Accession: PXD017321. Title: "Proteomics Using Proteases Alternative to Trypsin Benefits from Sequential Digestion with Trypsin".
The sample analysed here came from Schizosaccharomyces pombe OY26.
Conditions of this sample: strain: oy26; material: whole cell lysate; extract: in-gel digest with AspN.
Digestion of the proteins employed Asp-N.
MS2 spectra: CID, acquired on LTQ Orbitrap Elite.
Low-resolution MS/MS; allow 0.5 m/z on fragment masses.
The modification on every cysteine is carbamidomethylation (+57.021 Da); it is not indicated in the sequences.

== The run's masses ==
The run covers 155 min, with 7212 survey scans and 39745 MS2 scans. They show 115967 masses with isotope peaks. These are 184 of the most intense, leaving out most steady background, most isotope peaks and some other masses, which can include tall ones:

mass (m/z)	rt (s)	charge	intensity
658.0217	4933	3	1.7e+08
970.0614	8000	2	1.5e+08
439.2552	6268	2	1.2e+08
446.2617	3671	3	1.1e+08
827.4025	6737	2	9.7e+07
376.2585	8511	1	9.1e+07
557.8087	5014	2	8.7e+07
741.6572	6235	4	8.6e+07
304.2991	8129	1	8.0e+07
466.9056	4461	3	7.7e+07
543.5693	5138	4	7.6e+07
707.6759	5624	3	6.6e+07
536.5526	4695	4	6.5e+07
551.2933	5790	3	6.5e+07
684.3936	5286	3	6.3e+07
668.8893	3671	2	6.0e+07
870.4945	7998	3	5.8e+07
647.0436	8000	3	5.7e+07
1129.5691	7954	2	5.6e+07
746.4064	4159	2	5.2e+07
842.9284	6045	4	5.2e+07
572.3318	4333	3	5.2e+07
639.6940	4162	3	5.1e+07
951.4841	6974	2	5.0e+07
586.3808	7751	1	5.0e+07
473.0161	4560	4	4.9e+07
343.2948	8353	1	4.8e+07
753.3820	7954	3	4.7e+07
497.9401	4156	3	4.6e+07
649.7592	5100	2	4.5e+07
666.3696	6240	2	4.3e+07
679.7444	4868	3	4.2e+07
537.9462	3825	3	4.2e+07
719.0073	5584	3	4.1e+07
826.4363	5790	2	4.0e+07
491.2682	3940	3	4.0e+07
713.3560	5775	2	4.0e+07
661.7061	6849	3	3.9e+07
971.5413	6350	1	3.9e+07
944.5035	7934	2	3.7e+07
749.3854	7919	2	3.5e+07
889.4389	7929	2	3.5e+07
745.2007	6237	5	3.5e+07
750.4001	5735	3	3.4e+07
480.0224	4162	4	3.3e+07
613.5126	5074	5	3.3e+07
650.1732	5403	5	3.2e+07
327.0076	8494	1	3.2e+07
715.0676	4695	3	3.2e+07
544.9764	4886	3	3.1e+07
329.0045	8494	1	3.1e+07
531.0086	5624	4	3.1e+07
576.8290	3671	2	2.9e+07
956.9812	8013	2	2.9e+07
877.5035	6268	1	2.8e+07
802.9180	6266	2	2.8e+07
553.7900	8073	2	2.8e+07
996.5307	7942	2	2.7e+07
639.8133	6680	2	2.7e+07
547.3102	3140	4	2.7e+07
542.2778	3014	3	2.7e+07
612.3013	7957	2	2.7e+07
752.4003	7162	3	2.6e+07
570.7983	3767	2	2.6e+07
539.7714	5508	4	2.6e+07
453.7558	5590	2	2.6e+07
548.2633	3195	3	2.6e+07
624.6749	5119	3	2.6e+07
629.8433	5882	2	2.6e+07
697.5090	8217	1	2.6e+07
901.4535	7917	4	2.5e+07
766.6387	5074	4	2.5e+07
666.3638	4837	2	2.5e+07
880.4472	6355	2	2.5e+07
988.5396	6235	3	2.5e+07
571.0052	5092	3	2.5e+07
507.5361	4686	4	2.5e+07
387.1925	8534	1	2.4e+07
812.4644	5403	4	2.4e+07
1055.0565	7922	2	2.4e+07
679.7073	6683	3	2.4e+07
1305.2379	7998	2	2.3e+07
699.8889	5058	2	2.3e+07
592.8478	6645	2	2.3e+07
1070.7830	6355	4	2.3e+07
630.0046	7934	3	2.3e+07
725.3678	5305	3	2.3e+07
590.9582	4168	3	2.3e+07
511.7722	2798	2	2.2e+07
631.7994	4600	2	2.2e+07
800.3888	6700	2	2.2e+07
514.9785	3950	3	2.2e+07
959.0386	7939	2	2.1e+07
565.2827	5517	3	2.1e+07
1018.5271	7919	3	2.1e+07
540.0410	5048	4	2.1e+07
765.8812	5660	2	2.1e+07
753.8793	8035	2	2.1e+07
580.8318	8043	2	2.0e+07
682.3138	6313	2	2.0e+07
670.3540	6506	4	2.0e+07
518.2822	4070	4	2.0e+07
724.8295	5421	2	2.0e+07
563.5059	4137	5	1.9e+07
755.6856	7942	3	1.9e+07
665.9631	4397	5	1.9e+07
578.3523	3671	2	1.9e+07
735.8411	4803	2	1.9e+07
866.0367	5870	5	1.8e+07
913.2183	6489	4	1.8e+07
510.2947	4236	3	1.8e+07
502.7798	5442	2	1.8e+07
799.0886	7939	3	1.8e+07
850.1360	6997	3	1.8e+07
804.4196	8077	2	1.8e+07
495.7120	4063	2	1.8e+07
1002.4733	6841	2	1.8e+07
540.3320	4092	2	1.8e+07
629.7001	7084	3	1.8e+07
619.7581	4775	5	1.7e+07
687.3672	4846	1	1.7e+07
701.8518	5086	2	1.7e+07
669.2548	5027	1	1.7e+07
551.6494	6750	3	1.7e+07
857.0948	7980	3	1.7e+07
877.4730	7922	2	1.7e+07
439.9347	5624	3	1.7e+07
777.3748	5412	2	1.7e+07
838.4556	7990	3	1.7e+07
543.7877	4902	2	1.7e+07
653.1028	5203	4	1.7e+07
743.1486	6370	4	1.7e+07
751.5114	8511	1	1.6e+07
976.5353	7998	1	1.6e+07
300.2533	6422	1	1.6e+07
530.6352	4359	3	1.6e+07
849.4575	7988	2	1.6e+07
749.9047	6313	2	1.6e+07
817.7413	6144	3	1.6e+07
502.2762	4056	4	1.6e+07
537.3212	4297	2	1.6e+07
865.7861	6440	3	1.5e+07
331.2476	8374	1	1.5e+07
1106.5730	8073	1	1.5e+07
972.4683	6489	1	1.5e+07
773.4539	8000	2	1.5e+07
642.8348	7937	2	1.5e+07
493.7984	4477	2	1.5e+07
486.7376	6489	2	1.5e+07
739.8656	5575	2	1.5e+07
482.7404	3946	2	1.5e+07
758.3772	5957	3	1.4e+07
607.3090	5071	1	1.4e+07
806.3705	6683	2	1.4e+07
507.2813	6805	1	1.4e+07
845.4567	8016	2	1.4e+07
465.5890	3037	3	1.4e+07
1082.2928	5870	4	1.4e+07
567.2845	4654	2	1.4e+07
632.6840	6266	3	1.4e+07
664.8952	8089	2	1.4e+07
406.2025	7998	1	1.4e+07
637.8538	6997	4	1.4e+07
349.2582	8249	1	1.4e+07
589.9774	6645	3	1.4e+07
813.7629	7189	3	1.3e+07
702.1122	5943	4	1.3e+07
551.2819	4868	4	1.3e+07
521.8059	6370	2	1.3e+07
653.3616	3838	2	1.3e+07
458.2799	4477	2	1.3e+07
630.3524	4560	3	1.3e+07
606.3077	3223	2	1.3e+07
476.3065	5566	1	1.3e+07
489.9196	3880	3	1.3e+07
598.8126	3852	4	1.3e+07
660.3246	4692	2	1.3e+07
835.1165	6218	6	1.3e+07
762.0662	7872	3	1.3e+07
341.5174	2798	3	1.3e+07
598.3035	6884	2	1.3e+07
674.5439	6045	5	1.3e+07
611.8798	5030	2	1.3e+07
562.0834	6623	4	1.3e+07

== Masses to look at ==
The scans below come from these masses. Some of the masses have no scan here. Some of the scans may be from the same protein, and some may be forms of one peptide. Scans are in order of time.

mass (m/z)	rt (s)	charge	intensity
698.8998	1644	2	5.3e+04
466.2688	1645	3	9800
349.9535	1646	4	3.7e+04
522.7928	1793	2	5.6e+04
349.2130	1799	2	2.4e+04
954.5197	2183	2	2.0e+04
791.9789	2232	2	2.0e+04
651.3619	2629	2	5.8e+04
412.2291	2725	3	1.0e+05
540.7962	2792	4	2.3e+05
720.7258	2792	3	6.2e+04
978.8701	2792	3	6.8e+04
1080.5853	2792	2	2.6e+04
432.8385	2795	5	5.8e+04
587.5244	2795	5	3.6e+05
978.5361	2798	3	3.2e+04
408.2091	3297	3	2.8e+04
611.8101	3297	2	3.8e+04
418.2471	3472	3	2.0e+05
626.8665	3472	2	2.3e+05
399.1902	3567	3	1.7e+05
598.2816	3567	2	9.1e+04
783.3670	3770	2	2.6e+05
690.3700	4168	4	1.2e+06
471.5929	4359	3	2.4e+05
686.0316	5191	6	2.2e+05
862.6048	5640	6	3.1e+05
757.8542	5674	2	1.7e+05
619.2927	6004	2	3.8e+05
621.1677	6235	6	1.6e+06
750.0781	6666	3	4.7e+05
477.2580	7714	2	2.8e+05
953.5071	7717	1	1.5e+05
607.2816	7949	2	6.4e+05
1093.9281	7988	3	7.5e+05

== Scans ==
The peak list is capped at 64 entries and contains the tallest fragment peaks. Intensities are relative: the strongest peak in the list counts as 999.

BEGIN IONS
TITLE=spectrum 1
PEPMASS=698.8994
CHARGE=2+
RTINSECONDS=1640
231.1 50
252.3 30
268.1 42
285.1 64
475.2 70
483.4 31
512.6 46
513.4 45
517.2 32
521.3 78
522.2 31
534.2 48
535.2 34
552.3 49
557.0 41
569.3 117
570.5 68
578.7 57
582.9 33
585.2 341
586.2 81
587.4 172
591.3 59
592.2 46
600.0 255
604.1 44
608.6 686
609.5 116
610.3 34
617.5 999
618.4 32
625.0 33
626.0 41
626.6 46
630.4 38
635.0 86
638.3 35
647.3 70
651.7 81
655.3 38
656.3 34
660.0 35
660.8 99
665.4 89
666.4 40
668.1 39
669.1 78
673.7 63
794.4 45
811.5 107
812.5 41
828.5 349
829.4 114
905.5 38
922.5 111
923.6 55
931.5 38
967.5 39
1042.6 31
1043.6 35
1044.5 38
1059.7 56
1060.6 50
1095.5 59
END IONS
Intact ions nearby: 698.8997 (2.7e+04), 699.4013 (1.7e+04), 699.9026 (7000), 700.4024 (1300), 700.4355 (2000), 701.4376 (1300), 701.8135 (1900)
Peptide: NGIKRPQKHRY
Probability: 0.99
Other possibilities: none
From: Large ribosomal subunit protein eL29 (rpl29, Q92366)
Fragment matches:
475.2 → y3 +HRY
828.5 → y6 +PQK
285.1 → b3 +NGI
569.3 → b5 +KR
794.4 → b7 +PQ
922.5 → b8 +K
1059.7 → b9 +H
608.6 → b10^2+ +R
585.2 → y4-H2O
811.5 → y6-NH3
967.5 → y7-NH3
1095.5 → y8-NH3
268.1 → b3-NH3
552.3 → b5-NH3
905.5 → b8-NH3
1042.6 → b9-NH3
638.3 → a6
586.2 → y4-H2O iso1
812.5 → y6-NH3 iso1
829.4 → y6 iso1
923.6 → b8 iso1

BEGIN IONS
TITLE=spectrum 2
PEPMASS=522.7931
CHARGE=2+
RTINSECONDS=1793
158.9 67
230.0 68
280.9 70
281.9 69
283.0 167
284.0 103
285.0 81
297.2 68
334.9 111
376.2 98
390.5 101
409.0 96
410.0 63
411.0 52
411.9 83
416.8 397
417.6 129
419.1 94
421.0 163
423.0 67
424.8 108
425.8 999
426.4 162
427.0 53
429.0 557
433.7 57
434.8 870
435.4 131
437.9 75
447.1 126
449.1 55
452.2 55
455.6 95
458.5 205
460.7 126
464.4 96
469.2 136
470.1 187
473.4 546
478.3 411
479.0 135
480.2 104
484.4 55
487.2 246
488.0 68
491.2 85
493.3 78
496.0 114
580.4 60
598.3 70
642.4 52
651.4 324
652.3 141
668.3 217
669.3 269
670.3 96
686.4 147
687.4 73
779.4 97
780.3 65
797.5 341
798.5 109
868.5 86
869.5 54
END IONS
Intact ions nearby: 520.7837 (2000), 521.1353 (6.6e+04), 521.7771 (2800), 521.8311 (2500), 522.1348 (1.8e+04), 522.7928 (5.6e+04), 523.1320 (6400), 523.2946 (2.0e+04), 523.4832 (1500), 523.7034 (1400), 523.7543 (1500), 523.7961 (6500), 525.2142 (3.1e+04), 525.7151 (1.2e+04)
Peptide: EAIRQAKASA
Probability: 0.99
Other possibilities: none
From: Large ribosomal subunit protein eL29 (rpl29, Q92366)
Fragment matches:
376.2 → y4
447.1 → y5 +A
423.0 → y8^2+ +IRQ
458.5 → y9^2+ +A
470.1 → b4
598.3 → b5 +Q
669.3 → b6 +A
797.5 → b7 +K
868.5 → b8 +A
434.8 → b8^2+
478.3 → b9^2+ +S
158.9 → y2-H2O
230.0 → y3-H2O
452.2 → b4-H2O
580.4 → b5-H2O
651.4 → b6-H2O
779.4 → b7-H2O
652.3 → b6-H2O iso1
670.3 → b6 iso1
798.5 → b7 iso1
869.5 → b8 iso1

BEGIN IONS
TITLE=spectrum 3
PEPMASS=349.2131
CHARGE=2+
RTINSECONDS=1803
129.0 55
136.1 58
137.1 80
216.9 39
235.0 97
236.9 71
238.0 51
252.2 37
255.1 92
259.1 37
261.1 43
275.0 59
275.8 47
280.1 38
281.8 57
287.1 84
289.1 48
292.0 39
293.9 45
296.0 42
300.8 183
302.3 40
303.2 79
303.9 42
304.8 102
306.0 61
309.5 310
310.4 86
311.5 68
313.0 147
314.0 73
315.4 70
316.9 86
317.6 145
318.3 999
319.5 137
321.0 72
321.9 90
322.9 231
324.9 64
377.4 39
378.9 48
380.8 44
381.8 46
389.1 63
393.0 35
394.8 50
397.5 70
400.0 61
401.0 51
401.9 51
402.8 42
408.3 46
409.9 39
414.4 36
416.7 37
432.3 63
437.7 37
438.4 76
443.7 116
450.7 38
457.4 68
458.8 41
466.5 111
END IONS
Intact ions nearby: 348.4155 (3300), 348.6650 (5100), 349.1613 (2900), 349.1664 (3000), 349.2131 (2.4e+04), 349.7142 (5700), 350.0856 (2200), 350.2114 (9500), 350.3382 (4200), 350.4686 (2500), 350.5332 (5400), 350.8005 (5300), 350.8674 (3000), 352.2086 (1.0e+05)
Peptide: unidentified

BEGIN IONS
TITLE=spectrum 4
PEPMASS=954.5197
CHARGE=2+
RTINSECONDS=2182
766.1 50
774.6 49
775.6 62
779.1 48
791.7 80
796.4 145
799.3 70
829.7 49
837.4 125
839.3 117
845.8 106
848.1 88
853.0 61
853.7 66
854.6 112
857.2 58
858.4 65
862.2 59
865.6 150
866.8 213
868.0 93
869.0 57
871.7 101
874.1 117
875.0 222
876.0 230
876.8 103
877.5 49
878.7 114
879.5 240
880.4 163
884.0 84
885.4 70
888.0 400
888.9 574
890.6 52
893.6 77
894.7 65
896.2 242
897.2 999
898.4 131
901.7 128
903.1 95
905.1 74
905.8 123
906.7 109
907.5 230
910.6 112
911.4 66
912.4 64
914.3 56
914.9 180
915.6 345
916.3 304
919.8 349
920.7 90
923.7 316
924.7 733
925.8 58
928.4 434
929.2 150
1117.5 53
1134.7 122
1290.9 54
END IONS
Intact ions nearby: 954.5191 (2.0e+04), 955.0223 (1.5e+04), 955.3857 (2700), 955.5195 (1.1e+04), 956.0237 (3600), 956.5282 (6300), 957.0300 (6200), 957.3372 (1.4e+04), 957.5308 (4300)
Peptide: DAKFRRNQKFANRGTV
Probability: 0.60
Other possibilities: none
From: Large ribosomal subunit protein eL29 (rpl29, Q92366), if the peptide is right
Fragment matches:
1134.7 → y10
1290.9 → y11 +R
897.2 → y15^2+
774.6 → b6

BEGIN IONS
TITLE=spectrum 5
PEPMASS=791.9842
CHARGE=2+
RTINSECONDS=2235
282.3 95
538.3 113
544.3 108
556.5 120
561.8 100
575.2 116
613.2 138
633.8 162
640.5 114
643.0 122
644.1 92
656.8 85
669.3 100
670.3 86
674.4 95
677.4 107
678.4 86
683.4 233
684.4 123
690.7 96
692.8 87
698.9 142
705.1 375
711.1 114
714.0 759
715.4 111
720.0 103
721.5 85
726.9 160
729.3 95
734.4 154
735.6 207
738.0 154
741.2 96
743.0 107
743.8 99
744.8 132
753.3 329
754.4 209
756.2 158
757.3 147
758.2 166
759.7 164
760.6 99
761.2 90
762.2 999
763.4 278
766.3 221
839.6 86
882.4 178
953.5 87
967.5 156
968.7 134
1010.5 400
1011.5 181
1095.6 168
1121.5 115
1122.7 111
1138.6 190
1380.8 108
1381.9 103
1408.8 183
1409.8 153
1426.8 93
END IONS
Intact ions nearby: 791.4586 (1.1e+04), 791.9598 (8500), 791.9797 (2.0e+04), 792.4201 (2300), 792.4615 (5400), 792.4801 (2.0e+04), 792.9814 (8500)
Peptide: no reliable match

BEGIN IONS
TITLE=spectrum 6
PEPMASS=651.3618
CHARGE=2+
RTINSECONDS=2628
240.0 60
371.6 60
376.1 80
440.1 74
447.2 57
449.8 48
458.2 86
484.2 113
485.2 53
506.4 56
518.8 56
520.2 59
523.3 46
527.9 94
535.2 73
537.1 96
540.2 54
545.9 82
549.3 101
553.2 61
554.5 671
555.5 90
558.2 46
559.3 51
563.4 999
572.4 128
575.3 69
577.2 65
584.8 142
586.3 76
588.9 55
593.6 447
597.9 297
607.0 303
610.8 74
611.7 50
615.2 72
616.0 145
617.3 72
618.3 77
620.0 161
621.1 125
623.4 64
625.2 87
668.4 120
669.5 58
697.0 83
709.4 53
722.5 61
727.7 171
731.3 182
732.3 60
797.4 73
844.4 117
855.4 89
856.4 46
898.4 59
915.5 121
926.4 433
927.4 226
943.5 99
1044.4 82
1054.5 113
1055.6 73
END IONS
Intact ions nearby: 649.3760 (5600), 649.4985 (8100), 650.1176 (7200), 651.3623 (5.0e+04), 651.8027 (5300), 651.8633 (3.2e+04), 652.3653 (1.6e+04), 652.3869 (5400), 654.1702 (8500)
Against scan 2, the neutral mass is about 257.14 Da heavier. Shared peaks include that scan's y4 and y5. Moved by the same mass, divided by the ion's charge: scan 2's b5 to 855.4 (b8 here), b6 to 926.4 (b9 here), b7 to 1054.5 (b10 here), b9^2+ to 607.0 (b12^2+ here).
Peptide: GTVEAIRQAKASA
Probability: 0.99
Other possibilities: none
From: Large ribosomal subunit protein eL29 (rpl29, Q92366)
Fragment matches:
376.1 → y4
447.2 → y5 +A
575.3 → y6 +Q
731.3 → y7 +R
844.4 → y8 +I
915.5 → y9 +A
1044.4 → y10 +E
572.4 → y11^2+ +V
458.2 → b5
855.4 → b8 +IRQ
926.4 → b9 +A
1054.5 → b10 +K
527.9 → b10^2+
607.0 → b12^2+ +AS
558.2 → y6-NH3
240.0 → b3-H2O
440.1 → b5-H2O
553.2 → b6-H2O
709.4 → b7-H2O
563.4 → b11^2+ or y11-H2O^2+
732.3 → y7 iso1
856.4 → b8 iso1
927.4 → b9 iso1
1055.6 → b10 iso1

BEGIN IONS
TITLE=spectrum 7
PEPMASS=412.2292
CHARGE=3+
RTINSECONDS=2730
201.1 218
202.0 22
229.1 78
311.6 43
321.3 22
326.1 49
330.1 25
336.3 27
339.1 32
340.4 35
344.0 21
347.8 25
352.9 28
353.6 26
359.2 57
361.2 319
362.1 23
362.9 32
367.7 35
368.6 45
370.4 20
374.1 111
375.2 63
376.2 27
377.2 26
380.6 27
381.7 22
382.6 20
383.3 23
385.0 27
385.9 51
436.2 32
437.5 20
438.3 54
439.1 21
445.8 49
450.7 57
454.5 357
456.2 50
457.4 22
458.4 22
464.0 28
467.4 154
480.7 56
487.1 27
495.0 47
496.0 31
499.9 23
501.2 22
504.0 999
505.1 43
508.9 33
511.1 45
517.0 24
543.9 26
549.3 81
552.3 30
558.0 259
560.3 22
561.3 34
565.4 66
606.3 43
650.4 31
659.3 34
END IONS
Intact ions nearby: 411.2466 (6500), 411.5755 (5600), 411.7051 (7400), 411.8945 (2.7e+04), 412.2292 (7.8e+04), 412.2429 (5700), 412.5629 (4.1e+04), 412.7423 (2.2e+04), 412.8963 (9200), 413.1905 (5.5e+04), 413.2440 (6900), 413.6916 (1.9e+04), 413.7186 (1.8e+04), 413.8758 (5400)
Peptide: DLVHKRCPPL
Probability: 0.99
Other possibilities: none
From: Oxysterol-binding protein-like protein 1 (obp1, O94512)
Fragment matches:
326.1 → y3 +PPL
454.5 → y7^2+
374.1 → y9^3+ +LV
201.1 → a2
504.0 → y8^2+ or b8^2+

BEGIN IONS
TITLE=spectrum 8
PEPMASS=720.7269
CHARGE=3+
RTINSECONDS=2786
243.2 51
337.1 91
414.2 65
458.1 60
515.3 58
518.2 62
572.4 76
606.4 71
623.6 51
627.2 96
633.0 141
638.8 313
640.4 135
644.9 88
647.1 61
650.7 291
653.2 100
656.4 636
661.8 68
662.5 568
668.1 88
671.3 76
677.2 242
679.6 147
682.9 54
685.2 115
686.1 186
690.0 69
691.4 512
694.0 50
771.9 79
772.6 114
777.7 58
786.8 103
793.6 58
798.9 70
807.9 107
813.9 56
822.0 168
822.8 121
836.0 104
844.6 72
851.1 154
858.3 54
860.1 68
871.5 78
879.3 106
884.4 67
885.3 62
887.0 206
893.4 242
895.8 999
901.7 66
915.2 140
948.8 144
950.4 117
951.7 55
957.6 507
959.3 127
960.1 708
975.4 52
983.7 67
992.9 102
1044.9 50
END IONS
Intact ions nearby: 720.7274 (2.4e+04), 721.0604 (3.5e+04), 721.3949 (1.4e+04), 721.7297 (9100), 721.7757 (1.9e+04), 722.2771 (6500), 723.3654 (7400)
Peptide: NQKFANRGTVEAIRQAKASA
Probability: 0.99
Other possibilities: none
From: Large ribosomal subunit protein eL29 (rpl29, Q92366)
Fragment matches:
844.6 → y8
786.8 → y15^2+
822.0 → y16^2+ +A
895.8 → y17^2+ +F
640.4 → y18^3+ +K
243.2 → b2 +NQ
518.2 → b4 +KF
793.6 → b14^2+
893.4 → b16^2+ +QA
638.8 → b17^3+ +K
992.9 → b18^2+ +A
662.5 → b18^3+
691.4 → b19^3+ +S
685.2 → b6-H2O or b19-H2O^3+

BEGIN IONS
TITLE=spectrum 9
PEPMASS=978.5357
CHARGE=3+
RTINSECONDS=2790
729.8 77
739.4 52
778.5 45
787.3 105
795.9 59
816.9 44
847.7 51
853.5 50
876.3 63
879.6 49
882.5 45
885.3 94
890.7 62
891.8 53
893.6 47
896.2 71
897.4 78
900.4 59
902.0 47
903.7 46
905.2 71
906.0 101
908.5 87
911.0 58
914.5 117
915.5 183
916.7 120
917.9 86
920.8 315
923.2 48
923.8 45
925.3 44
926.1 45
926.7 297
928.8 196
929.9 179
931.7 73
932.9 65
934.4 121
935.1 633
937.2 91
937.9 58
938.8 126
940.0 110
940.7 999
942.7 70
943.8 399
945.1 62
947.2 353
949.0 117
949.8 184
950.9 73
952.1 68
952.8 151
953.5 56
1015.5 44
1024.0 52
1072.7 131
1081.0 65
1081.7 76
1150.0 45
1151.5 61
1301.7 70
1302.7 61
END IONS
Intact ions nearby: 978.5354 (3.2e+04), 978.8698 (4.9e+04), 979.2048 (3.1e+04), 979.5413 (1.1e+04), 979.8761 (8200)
Peptide: DAKFRRNQKFANRGTVEAIRQAKASA
Probability: 0.90
Other possibilities: none
From: Large ribosomal subunit protein eL29 (rpl29, Q92366)
Fragment matches:
915.5 → y9
1301.7 → y13
940.7 → y25^3+
787.3 → b20^3+
949.0 → b25^3+
1302.7 → y13 iso1

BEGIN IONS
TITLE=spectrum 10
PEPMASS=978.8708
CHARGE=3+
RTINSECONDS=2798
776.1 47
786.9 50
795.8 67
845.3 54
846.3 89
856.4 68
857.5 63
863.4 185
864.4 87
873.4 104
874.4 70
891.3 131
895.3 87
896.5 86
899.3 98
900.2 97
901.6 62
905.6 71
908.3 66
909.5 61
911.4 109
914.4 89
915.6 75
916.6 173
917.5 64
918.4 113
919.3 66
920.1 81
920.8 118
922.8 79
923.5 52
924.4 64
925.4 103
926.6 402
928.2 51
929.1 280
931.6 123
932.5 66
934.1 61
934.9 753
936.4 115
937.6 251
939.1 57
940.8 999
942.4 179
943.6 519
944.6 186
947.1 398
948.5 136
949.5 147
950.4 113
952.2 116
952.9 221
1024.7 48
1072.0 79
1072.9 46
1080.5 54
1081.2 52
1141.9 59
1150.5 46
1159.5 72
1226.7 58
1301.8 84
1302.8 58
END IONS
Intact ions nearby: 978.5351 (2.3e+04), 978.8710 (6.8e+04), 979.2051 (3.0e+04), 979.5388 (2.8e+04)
Peptide: DAKFRRNQKFANRGTVEAIRQAKASA selected as M+1
Probability: 0.60
Other possibilities: none
From: Large ribosomal subunit protein eL29 (rpl29, Q92366), if the peptide is right
Fragment matches:
1301.8 → y13
1080.5 → y20^2+
920.1 → b24^3+
1302.8 → y13 iso1

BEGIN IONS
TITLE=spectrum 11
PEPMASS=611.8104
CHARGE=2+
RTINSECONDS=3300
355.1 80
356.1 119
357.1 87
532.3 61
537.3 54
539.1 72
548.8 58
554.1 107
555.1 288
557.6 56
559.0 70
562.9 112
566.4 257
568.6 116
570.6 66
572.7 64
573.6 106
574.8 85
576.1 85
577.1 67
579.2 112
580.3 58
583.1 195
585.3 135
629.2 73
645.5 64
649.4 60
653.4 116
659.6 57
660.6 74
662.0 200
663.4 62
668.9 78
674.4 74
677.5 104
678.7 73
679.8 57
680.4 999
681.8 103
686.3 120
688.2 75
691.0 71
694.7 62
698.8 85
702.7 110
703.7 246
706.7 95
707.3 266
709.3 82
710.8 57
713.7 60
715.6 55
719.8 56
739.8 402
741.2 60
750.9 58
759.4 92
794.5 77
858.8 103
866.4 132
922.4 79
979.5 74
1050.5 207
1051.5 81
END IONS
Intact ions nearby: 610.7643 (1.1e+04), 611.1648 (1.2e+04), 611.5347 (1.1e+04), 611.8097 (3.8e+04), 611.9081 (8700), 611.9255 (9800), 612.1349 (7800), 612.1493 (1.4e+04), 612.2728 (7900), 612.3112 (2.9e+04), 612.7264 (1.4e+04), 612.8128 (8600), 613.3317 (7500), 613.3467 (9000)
Peptide: DKICEIYKPG
Probability: 0.90
Other possibilities: none
From: Trehalose-phosphatase (tpp1, P78875)
Fragment matches:
866.4 → y7
979.5 → y8 +I
759.4 → b6
922.4 → b7 +Y
1050.5 → b8 +K
629.2 → b5-NH3
1051.5 → b8 iso1

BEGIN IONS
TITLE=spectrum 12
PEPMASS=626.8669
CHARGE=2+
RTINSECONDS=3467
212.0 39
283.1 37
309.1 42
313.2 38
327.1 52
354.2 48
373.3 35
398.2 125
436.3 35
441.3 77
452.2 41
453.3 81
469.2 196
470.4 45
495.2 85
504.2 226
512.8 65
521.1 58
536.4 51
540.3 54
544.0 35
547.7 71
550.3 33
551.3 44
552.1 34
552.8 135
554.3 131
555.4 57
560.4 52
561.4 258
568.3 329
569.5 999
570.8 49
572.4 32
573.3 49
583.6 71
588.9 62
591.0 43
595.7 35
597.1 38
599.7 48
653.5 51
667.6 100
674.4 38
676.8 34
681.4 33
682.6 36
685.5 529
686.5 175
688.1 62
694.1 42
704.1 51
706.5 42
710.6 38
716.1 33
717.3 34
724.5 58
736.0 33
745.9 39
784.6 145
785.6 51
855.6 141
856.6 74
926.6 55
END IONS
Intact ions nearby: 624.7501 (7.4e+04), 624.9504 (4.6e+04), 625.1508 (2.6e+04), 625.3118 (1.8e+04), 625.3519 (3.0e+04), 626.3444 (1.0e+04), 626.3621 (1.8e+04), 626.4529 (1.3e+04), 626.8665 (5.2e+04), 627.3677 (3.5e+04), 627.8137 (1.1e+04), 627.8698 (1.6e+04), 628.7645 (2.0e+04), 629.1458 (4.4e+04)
Peptide: DPNAAVPSKKLL
Probability: 0.99
Other possibilities: none
From: Trehalose-phosphatase (tpp1, P78875)
Fragment matches:
373.3 → y3 +KLL
685.5 → y6 +PSK
784.6 → y7 +V
855.6 → y8 +A
926.6 → y9 +A
569.5 → y11^2+ +PN
327.1 → b3 +DPN
398.2 → b4 +A
469.2 → b5 +A
568.3 → b6 +V
561.4 → b11^2+
309.1 → b3-H2O
452.2 → b5-NH3
550.3 → b6-H2O
551.3 → b6-NH3
540.3 → a6
470.4 → b5 iso1
686.5 → y6 iso1
785.6 → y7 iso1
856.6 → y8 iso1

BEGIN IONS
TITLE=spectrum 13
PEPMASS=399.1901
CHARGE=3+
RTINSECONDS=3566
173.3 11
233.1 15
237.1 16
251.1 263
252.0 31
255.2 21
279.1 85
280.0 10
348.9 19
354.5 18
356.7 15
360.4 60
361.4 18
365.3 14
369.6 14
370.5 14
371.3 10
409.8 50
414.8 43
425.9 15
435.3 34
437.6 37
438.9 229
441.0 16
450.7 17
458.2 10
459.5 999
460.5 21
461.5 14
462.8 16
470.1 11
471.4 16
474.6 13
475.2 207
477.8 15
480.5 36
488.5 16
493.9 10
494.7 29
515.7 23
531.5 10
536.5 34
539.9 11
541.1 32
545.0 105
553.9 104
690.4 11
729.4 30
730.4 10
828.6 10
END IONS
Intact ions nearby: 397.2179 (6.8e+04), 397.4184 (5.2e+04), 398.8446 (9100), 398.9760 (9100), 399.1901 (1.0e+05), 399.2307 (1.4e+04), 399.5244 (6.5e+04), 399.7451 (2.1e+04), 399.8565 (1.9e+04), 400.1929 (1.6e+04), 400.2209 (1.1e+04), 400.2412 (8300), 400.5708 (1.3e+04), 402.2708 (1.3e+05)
Peptide: DYVKMNHAFA
Probability: 0.99
Other possibilities: none
From: Trehalose-phosphatase (tpp1, P78875)
Fragment matches:
409.8 → y7^2+
459.5 → y8^2+ +V
541.1 → y9^2+ +Y
279.1 → b2 +DY
480.5 → b8^2+
553.9 → b9^2+ +F
545.0 → b9-H2O^2+
251.1 → a2

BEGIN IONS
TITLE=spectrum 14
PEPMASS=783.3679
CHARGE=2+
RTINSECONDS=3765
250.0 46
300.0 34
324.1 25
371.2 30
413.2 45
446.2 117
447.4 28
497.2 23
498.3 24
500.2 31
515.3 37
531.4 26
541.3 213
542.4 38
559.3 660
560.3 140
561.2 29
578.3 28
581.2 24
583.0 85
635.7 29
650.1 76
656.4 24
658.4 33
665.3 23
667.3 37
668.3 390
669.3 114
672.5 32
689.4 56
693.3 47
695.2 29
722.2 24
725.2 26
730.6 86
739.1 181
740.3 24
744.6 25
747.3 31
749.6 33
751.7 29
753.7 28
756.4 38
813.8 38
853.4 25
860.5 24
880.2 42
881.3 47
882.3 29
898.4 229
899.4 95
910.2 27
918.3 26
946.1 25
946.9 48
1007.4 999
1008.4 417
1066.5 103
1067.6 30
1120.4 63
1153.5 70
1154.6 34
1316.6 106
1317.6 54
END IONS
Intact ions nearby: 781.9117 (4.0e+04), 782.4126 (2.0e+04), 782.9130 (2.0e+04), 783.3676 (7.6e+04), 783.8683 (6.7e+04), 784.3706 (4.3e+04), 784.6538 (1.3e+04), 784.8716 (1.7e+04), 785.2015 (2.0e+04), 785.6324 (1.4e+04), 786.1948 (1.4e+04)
Peptide: none found

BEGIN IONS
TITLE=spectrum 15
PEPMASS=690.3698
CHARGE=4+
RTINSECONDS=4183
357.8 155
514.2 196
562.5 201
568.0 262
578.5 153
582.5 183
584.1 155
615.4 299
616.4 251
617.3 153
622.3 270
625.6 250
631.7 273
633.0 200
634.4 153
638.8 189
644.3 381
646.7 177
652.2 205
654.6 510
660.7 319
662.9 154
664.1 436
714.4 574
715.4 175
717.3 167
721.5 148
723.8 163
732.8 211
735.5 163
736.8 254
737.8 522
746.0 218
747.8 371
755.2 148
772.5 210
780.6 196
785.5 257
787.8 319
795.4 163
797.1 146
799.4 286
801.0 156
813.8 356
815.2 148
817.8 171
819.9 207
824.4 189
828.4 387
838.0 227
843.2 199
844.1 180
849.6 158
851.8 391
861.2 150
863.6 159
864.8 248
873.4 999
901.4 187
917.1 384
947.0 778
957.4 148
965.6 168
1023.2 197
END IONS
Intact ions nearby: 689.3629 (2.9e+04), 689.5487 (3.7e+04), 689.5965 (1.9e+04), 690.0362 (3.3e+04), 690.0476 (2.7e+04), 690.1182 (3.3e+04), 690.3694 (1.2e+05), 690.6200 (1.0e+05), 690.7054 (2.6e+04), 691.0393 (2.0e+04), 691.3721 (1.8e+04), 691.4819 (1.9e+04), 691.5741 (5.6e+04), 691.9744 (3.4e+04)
Peptide: PNPNQAIKKENEPIQVENPTELVR selected as M+1
Probability: 0.95
Other possibilities: none
From: Oxysterol-binding protein-like protein 1 (obp1, O94512)
Fragment matches:
714.4 → y6
828.4 → y7 +N
957.4 → y8 +E
622.3 → b6
735.5 → b7 +I
863.6 → b8 +K
787.8 → b14^2+
851.8 → b15^2+ +Q
965.6 → b17^2+ +VE
644.3 → b17^3+
715.4 → y6 iso1

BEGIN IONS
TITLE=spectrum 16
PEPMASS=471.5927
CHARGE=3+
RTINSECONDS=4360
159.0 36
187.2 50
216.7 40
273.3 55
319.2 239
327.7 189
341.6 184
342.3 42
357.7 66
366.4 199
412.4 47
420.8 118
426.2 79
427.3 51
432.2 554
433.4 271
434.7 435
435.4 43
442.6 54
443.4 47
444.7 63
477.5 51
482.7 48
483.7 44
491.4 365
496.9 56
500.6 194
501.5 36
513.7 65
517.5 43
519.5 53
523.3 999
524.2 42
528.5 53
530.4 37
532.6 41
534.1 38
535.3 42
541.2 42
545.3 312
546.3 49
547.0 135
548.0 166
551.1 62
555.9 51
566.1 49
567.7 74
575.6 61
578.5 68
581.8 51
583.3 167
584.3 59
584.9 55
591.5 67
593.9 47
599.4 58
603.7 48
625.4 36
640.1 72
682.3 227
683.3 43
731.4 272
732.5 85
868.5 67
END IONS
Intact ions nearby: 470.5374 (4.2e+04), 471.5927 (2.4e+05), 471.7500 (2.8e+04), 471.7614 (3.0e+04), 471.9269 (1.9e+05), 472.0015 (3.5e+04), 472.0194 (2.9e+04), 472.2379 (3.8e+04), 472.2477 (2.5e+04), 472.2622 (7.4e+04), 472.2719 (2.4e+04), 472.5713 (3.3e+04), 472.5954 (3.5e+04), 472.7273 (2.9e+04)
Peptide: DPKNQVWIISGR
Probability: 0.99
Other possibilities: none
From: Trehalose-phosphatase (tpp1, P78875)
Fragment matches:
319.2 → y3 +SGR
432.2 → y4 +I
545.3 → y5 +I
731.4 → y6 +W
366.4 → y6^2+
583.3 → b5
682.3 → b6 +V
341.6 → b6^2+
868.5 → b7 +W
434.7 → b7^2+
491.4 → b8^2+ +I
548.0 → b9^2+ +I
159.0 → immonium W
546.3 → y5 iso1
584.3 → b5 iso1
683.3 → b6 iso1
732.5 → y6 iso1

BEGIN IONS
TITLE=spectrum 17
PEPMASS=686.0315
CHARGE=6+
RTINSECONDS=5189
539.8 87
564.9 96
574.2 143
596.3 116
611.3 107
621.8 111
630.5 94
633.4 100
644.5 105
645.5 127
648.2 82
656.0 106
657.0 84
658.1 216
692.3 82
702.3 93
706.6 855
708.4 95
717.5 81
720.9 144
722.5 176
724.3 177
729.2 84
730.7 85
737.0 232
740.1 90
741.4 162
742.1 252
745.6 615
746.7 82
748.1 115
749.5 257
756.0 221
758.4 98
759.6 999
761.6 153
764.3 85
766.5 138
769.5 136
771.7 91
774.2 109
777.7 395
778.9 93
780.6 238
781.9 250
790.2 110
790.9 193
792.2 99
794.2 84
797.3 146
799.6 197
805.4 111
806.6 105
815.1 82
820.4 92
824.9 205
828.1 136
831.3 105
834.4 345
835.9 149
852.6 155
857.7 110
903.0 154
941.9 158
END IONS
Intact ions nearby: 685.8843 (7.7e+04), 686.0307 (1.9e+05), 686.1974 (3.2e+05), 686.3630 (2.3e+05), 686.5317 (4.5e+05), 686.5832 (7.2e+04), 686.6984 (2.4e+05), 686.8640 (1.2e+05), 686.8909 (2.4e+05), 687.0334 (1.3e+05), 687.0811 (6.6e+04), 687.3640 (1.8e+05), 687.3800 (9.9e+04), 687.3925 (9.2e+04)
Peptide: unassigned

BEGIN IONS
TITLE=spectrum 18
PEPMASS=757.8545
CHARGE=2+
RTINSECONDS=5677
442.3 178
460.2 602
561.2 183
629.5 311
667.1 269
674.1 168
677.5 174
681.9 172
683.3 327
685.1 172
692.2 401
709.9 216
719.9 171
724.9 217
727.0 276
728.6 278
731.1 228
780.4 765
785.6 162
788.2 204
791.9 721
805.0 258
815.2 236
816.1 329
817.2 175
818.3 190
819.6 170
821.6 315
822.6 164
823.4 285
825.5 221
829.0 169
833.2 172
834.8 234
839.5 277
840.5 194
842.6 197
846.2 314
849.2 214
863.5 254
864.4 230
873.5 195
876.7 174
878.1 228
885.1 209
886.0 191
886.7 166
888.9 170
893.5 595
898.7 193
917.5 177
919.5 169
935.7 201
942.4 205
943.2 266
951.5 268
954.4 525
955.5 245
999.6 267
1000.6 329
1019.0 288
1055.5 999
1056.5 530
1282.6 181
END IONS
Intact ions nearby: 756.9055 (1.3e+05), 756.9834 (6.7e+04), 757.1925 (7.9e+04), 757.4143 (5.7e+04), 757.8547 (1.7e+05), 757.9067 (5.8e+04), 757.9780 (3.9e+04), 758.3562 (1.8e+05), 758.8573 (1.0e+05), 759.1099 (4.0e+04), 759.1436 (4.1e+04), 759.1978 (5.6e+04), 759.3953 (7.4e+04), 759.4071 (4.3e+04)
Peptide: DFSTLKFDTPETN
Probability: 0.90
Other possibilities: none
From: N-terminal acetyltransferase A complex catalytic subunit ard1 (ard1, Q9UTI3)
Fragment matches:
460.2 → y4
561.2 → y5 +T
823.4 → y7 +FD
951.5 → y8 +K
839.5 → b7
954.4 → b8 +D
1055.5 → b9 +T
840.5 → b7 iso1
955.5 → b8 iso1
1056.5 → b9 iso1

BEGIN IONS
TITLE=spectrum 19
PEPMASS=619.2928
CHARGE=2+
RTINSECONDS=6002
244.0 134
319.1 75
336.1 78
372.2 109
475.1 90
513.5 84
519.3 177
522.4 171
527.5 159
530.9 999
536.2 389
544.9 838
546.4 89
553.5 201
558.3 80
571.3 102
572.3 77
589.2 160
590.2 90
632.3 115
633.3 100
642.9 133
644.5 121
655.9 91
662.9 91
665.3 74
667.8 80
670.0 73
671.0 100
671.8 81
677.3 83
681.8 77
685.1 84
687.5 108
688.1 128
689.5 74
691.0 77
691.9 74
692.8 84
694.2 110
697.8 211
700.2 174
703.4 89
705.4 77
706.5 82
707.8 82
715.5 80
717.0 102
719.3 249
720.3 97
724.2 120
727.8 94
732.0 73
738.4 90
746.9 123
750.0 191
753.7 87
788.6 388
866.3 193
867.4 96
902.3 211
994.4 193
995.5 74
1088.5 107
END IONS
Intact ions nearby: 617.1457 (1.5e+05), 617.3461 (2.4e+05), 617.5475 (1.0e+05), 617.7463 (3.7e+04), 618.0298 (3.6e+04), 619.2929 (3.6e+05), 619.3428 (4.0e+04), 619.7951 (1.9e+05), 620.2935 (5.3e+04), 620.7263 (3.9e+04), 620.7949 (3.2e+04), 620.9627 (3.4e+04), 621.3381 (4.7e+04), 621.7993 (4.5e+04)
Peptide: DQQFLRNWM
Probability: 0.99
Other possibilities: none
From: Trehalose-phosphatase (tpp1, P78875)
Fragment matches:
336.1 → y2 +WM
719.3 → y5 +LRN
866.3 → y6 +F
994.4 → y7 +Q
244.0 → b2 +DQ
372.2 → b3 +Q
519.3 → b4 +F
632.3 → b5 +L
788.6 → b6 +R
902.3 → b7 +N
1088.5 → b8 +W
544.9 → b8^2+
319.1 → y2-NH3
589.2 → y4-NH3
720.3 → y5 iso1
867.4 → y6 iso1
995.5 → y7 iso1

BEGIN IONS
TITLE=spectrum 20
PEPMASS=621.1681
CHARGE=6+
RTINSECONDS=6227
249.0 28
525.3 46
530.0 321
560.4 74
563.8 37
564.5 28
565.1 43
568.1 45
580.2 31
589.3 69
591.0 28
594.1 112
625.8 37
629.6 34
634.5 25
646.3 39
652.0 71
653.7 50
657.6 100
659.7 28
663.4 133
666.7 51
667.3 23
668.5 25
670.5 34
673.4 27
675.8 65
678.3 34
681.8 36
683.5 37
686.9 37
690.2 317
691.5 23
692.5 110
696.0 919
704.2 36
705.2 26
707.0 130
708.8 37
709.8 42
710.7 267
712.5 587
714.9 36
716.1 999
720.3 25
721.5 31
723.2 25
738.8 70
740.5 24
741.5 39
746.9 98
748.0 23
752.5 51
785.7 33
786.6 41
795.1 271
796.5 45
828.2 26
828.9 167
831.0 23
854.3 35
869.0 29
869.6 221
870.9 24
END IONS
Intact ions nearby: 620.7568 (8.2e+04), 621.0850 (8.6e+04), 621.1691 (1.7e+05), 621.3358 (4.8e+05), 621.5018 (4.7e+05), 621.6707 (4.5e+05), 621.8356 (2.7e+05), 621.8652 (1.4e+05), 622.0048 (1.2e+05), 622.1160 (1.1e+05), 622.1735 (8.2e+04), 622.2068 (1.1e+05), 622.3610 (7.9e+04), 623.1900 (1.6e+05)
Peptide: none found

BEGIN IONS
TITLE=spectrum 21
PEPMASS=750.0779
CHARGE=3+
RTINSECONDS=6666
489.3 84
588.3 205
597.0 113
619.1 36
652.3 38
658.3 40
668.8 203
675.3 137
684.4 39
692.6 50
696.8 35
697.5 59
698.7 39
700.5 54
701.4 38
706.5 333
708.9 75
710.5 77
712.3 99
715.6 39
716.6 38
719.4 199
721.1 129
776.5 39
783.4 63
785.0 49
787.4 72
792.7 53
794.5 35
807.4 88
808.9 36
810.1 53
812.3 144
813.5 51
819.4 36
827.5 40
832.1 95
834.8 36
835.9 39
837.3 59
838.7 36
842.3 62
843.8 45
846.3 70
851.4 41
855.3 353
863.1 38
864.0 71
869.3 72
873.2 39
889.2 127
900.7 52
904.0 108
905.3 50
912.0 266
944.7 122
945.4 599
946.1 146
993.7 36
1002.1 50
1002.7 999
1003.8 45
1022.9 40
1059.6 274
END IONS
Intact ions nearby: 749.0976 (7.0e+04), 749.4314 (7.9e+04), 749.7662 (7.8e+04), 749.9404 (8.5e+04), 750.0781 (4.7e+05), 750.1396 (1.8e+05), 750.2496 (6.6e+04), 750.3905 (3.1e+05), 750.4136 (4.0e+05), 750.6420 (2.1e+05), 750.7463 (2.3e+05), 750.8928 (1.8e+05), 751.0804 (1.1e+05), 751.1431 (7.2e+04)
Peptide: DKPISASIPQSSSIEHVLNIL
Probability: 0.90
Other possibilities: none
From: Serine/threonine-protein phosphatase 2A activator 2 (rrd2, Q9P7H4)
Fragment matches:
812.3 → b8
706.5 → b14^2+
945.4 → b18^2+
1002.7 → b19^2+ +N
668.8 → b19^3+
1059.6 → b20^2+ +I
889.2 → b17^2+ or y17-H2O^2+
813.5 → b8 iso1

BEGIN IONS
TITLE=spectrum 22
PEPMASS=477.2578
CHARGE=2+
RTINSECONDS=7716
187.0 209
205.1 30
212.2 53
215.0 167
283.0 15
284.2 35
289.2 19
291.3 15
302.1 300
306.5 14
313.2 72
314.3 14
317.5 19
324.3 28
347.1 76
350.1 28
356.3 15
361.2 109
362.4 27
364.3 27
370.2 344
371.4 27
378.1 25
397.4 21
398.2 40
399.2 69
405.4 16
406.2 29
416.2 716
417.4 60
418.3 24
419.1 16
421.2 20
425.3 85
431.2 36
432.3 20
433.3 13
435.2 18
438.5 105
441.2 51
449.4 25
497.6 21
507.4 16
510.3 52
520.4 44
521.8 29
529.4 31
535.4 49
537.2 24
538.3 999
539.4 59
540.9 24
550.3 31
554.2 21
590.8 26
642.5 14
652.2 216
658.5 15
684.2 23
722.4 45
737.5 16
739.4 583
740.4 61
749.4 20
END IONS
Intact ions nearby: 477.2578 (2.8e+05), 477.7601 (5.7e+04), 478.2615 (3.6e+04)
Peptide: DVPLINPW
Probability: 0.99
Other possibilities: none
From: Trehalose-phosphatase (tpp1, P78875)
Fragment matches:
205.1 → y1 +W
302.1 → y2 +P
416.2 → y3 +N
739.4 → y6 +PLI
215.0 → b2 +DV
425.3 → b4 +PL
538.3 → b5 +I
652.2 → b6 +N
749.4 → b7 +P
398.2 → y3-H2O
399.2 → y3-NH3
722.4 → y6-NH3
187.0 → a2 or y1-H2O
417.4 → y3 iso1
539.4 → b5 iso1
740.4 → y6 iso1

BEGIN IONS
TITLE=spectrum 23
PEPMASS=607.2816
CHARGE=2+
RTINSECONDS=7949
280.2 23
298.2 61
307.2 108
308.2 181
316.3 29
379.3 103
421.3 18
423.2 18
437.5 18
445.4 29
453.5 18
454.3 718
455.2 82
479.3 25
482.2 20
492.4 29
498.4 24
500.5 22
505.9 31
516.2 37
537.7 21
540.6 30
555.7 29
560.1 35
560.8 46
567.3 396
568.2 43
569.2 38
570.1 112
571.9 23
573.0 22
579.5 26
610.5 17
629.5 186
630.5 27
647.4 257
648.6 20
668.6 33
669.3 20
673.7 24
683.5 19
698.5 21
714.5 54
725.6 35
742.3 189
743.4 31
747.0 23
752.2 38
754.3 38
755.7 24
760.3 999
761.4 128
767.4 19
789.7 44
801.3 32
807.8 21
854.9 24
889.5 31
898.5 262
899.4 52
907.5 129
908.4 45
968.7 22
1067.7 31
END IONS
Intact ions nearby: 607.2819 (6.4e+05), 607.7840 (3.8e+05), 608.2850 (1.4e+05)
Peptide: DSLPSFIFCAG
Probability: 0.99
Other possibilities: none
From: Trehalose-phosphatase (tpp1, P78875)
Fragment matches:
307.2 → y3 +CAG
454.3 → y4 +F
567.3 → y5 +I
714.5 → y6 +F
801.3 → y7 +S
898.5 → y8 +P
316.3 → b3 +DSL
647.4 → b6 +PSF
760.3 → b7 +I
907.5 → b8 +F
1067.7 → b9 +C
298.2 → b3-H2O
629.5 → b6-H2O
742.3 → b7-H2O
889.5 → b8-H2O
455.2 → y4 iso1
568.2 → y5 iso1
630.5 → b6-H2O iso1
743.4 → b7-H2O iso1
761.4 → b7 iso1
899.4 → y8 iso1
908.4 → b8 iso1

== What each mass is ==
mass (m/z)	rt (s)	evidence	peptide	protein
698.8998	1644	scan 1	NGIKRPQKHRY	rpl29
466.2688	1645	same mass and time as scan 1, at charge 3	NGIKRPQKHRY	rpl29
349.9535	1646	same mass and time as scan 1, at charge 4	NGIKRPQKHRY	rpl29
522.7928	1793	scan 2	EAIRQAKASA	rpl29
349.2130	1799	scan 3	no label	-
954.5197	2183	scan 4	DAKFRRNQKFANRGTV (uncertain)	rpl29, if the peptide is right
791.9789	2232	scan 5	no label	-
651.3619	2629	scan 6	GTVEAIRQAKASA	rpl29
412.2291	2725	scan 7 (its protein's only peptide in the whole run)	DLVHKRCPPL	obp1 (rests on one peptide)
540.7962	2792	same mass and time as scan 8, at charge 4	NQKFANRGTVEAIRQAKASA	rpl29
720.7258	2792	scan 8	NQKFANRGTVEAIRQAKASA	rpl29
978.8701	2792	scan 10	DAKFRRNQKFANRGTVEAIRQAKASA selected as M+1 (uncertain)	rpl29, if the peptide is right
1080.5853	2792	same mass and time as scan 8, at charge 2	NQKFANRGTVEAIRQAKASA	rpl29
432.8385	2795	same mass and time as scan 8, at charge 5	NQKFANRGTVEAIRQAKASA	rpl29
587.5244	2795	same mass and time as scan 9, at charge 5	DAKFRRNQKFANRGTVEAIRQAKASA	rpl29
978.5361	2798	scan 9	DAKFRRNQKFANRGTVEAIRQAKASA	rpl29
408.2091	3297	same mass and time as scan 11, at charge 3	DKICEIYKPG	tpp1
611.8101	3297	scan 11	DKICEIYKPG	tpp1
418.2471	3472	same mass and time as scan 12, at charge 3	DPNAAVPSKKLL	tpp1
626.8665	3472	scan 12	DPNAAVPSKKLL	tpp1
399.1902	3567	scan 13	DYVKMNHAFA	tpp1
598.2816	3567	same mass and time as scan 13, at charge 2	DYVKMNHAFA	tpp1
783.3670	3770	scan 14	no label	-
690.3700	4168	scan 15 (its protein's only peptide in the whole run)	PNPNQAIKKENEPIQVENPTELVR selected as M+1	obp1 (rests on one peptide)
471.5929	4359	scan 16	DPKNQVWIISGR	tpp1
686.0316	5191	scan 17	no label	-
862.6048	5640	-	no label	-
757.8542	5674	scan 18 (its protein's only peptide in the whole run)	DFSTLKFDTPETN	ard1 (rests on one peptide)
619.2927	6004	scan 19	DQQFLRNWM	tpp1
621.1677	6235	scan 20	no label	-
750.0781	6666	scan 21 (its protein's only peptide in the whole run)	DKPISASIPQSSSIEHVLNIL	rrd2 (rests on one peptide)
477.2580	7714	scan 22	DVPLINPW	tpp1
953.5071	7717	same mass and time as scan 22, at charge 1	DVPLINPW	tpp1
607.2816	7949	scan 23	DSLPSFIFCAG	tpp1
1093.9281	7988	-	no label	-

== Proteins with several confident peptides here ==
- Scans 1, 2, 6, 8 and 9: 5 peptides of Large ribosomal subunit protein eL29 (rpl29, Q92366). These scans cover residues 19-29 and 36-61 of its 61 residues. Scans 4 and 10 may belong here too.
- Scans 7 and 15: 2 peptides of Oxysterol-binding protein-like protein 1 (obp1, O94512). These scans cover residues 2-25 and 419-428 of its 516 residues.
- Scans 11, 12, 13, 16, 19, 22 and 23: 7 peptides of Trehalose-phosphatase (tpp1, P78875). These scans cover residues 192-211, 480-487, 581-592, 601-621 and 748-758 of its 817 residues.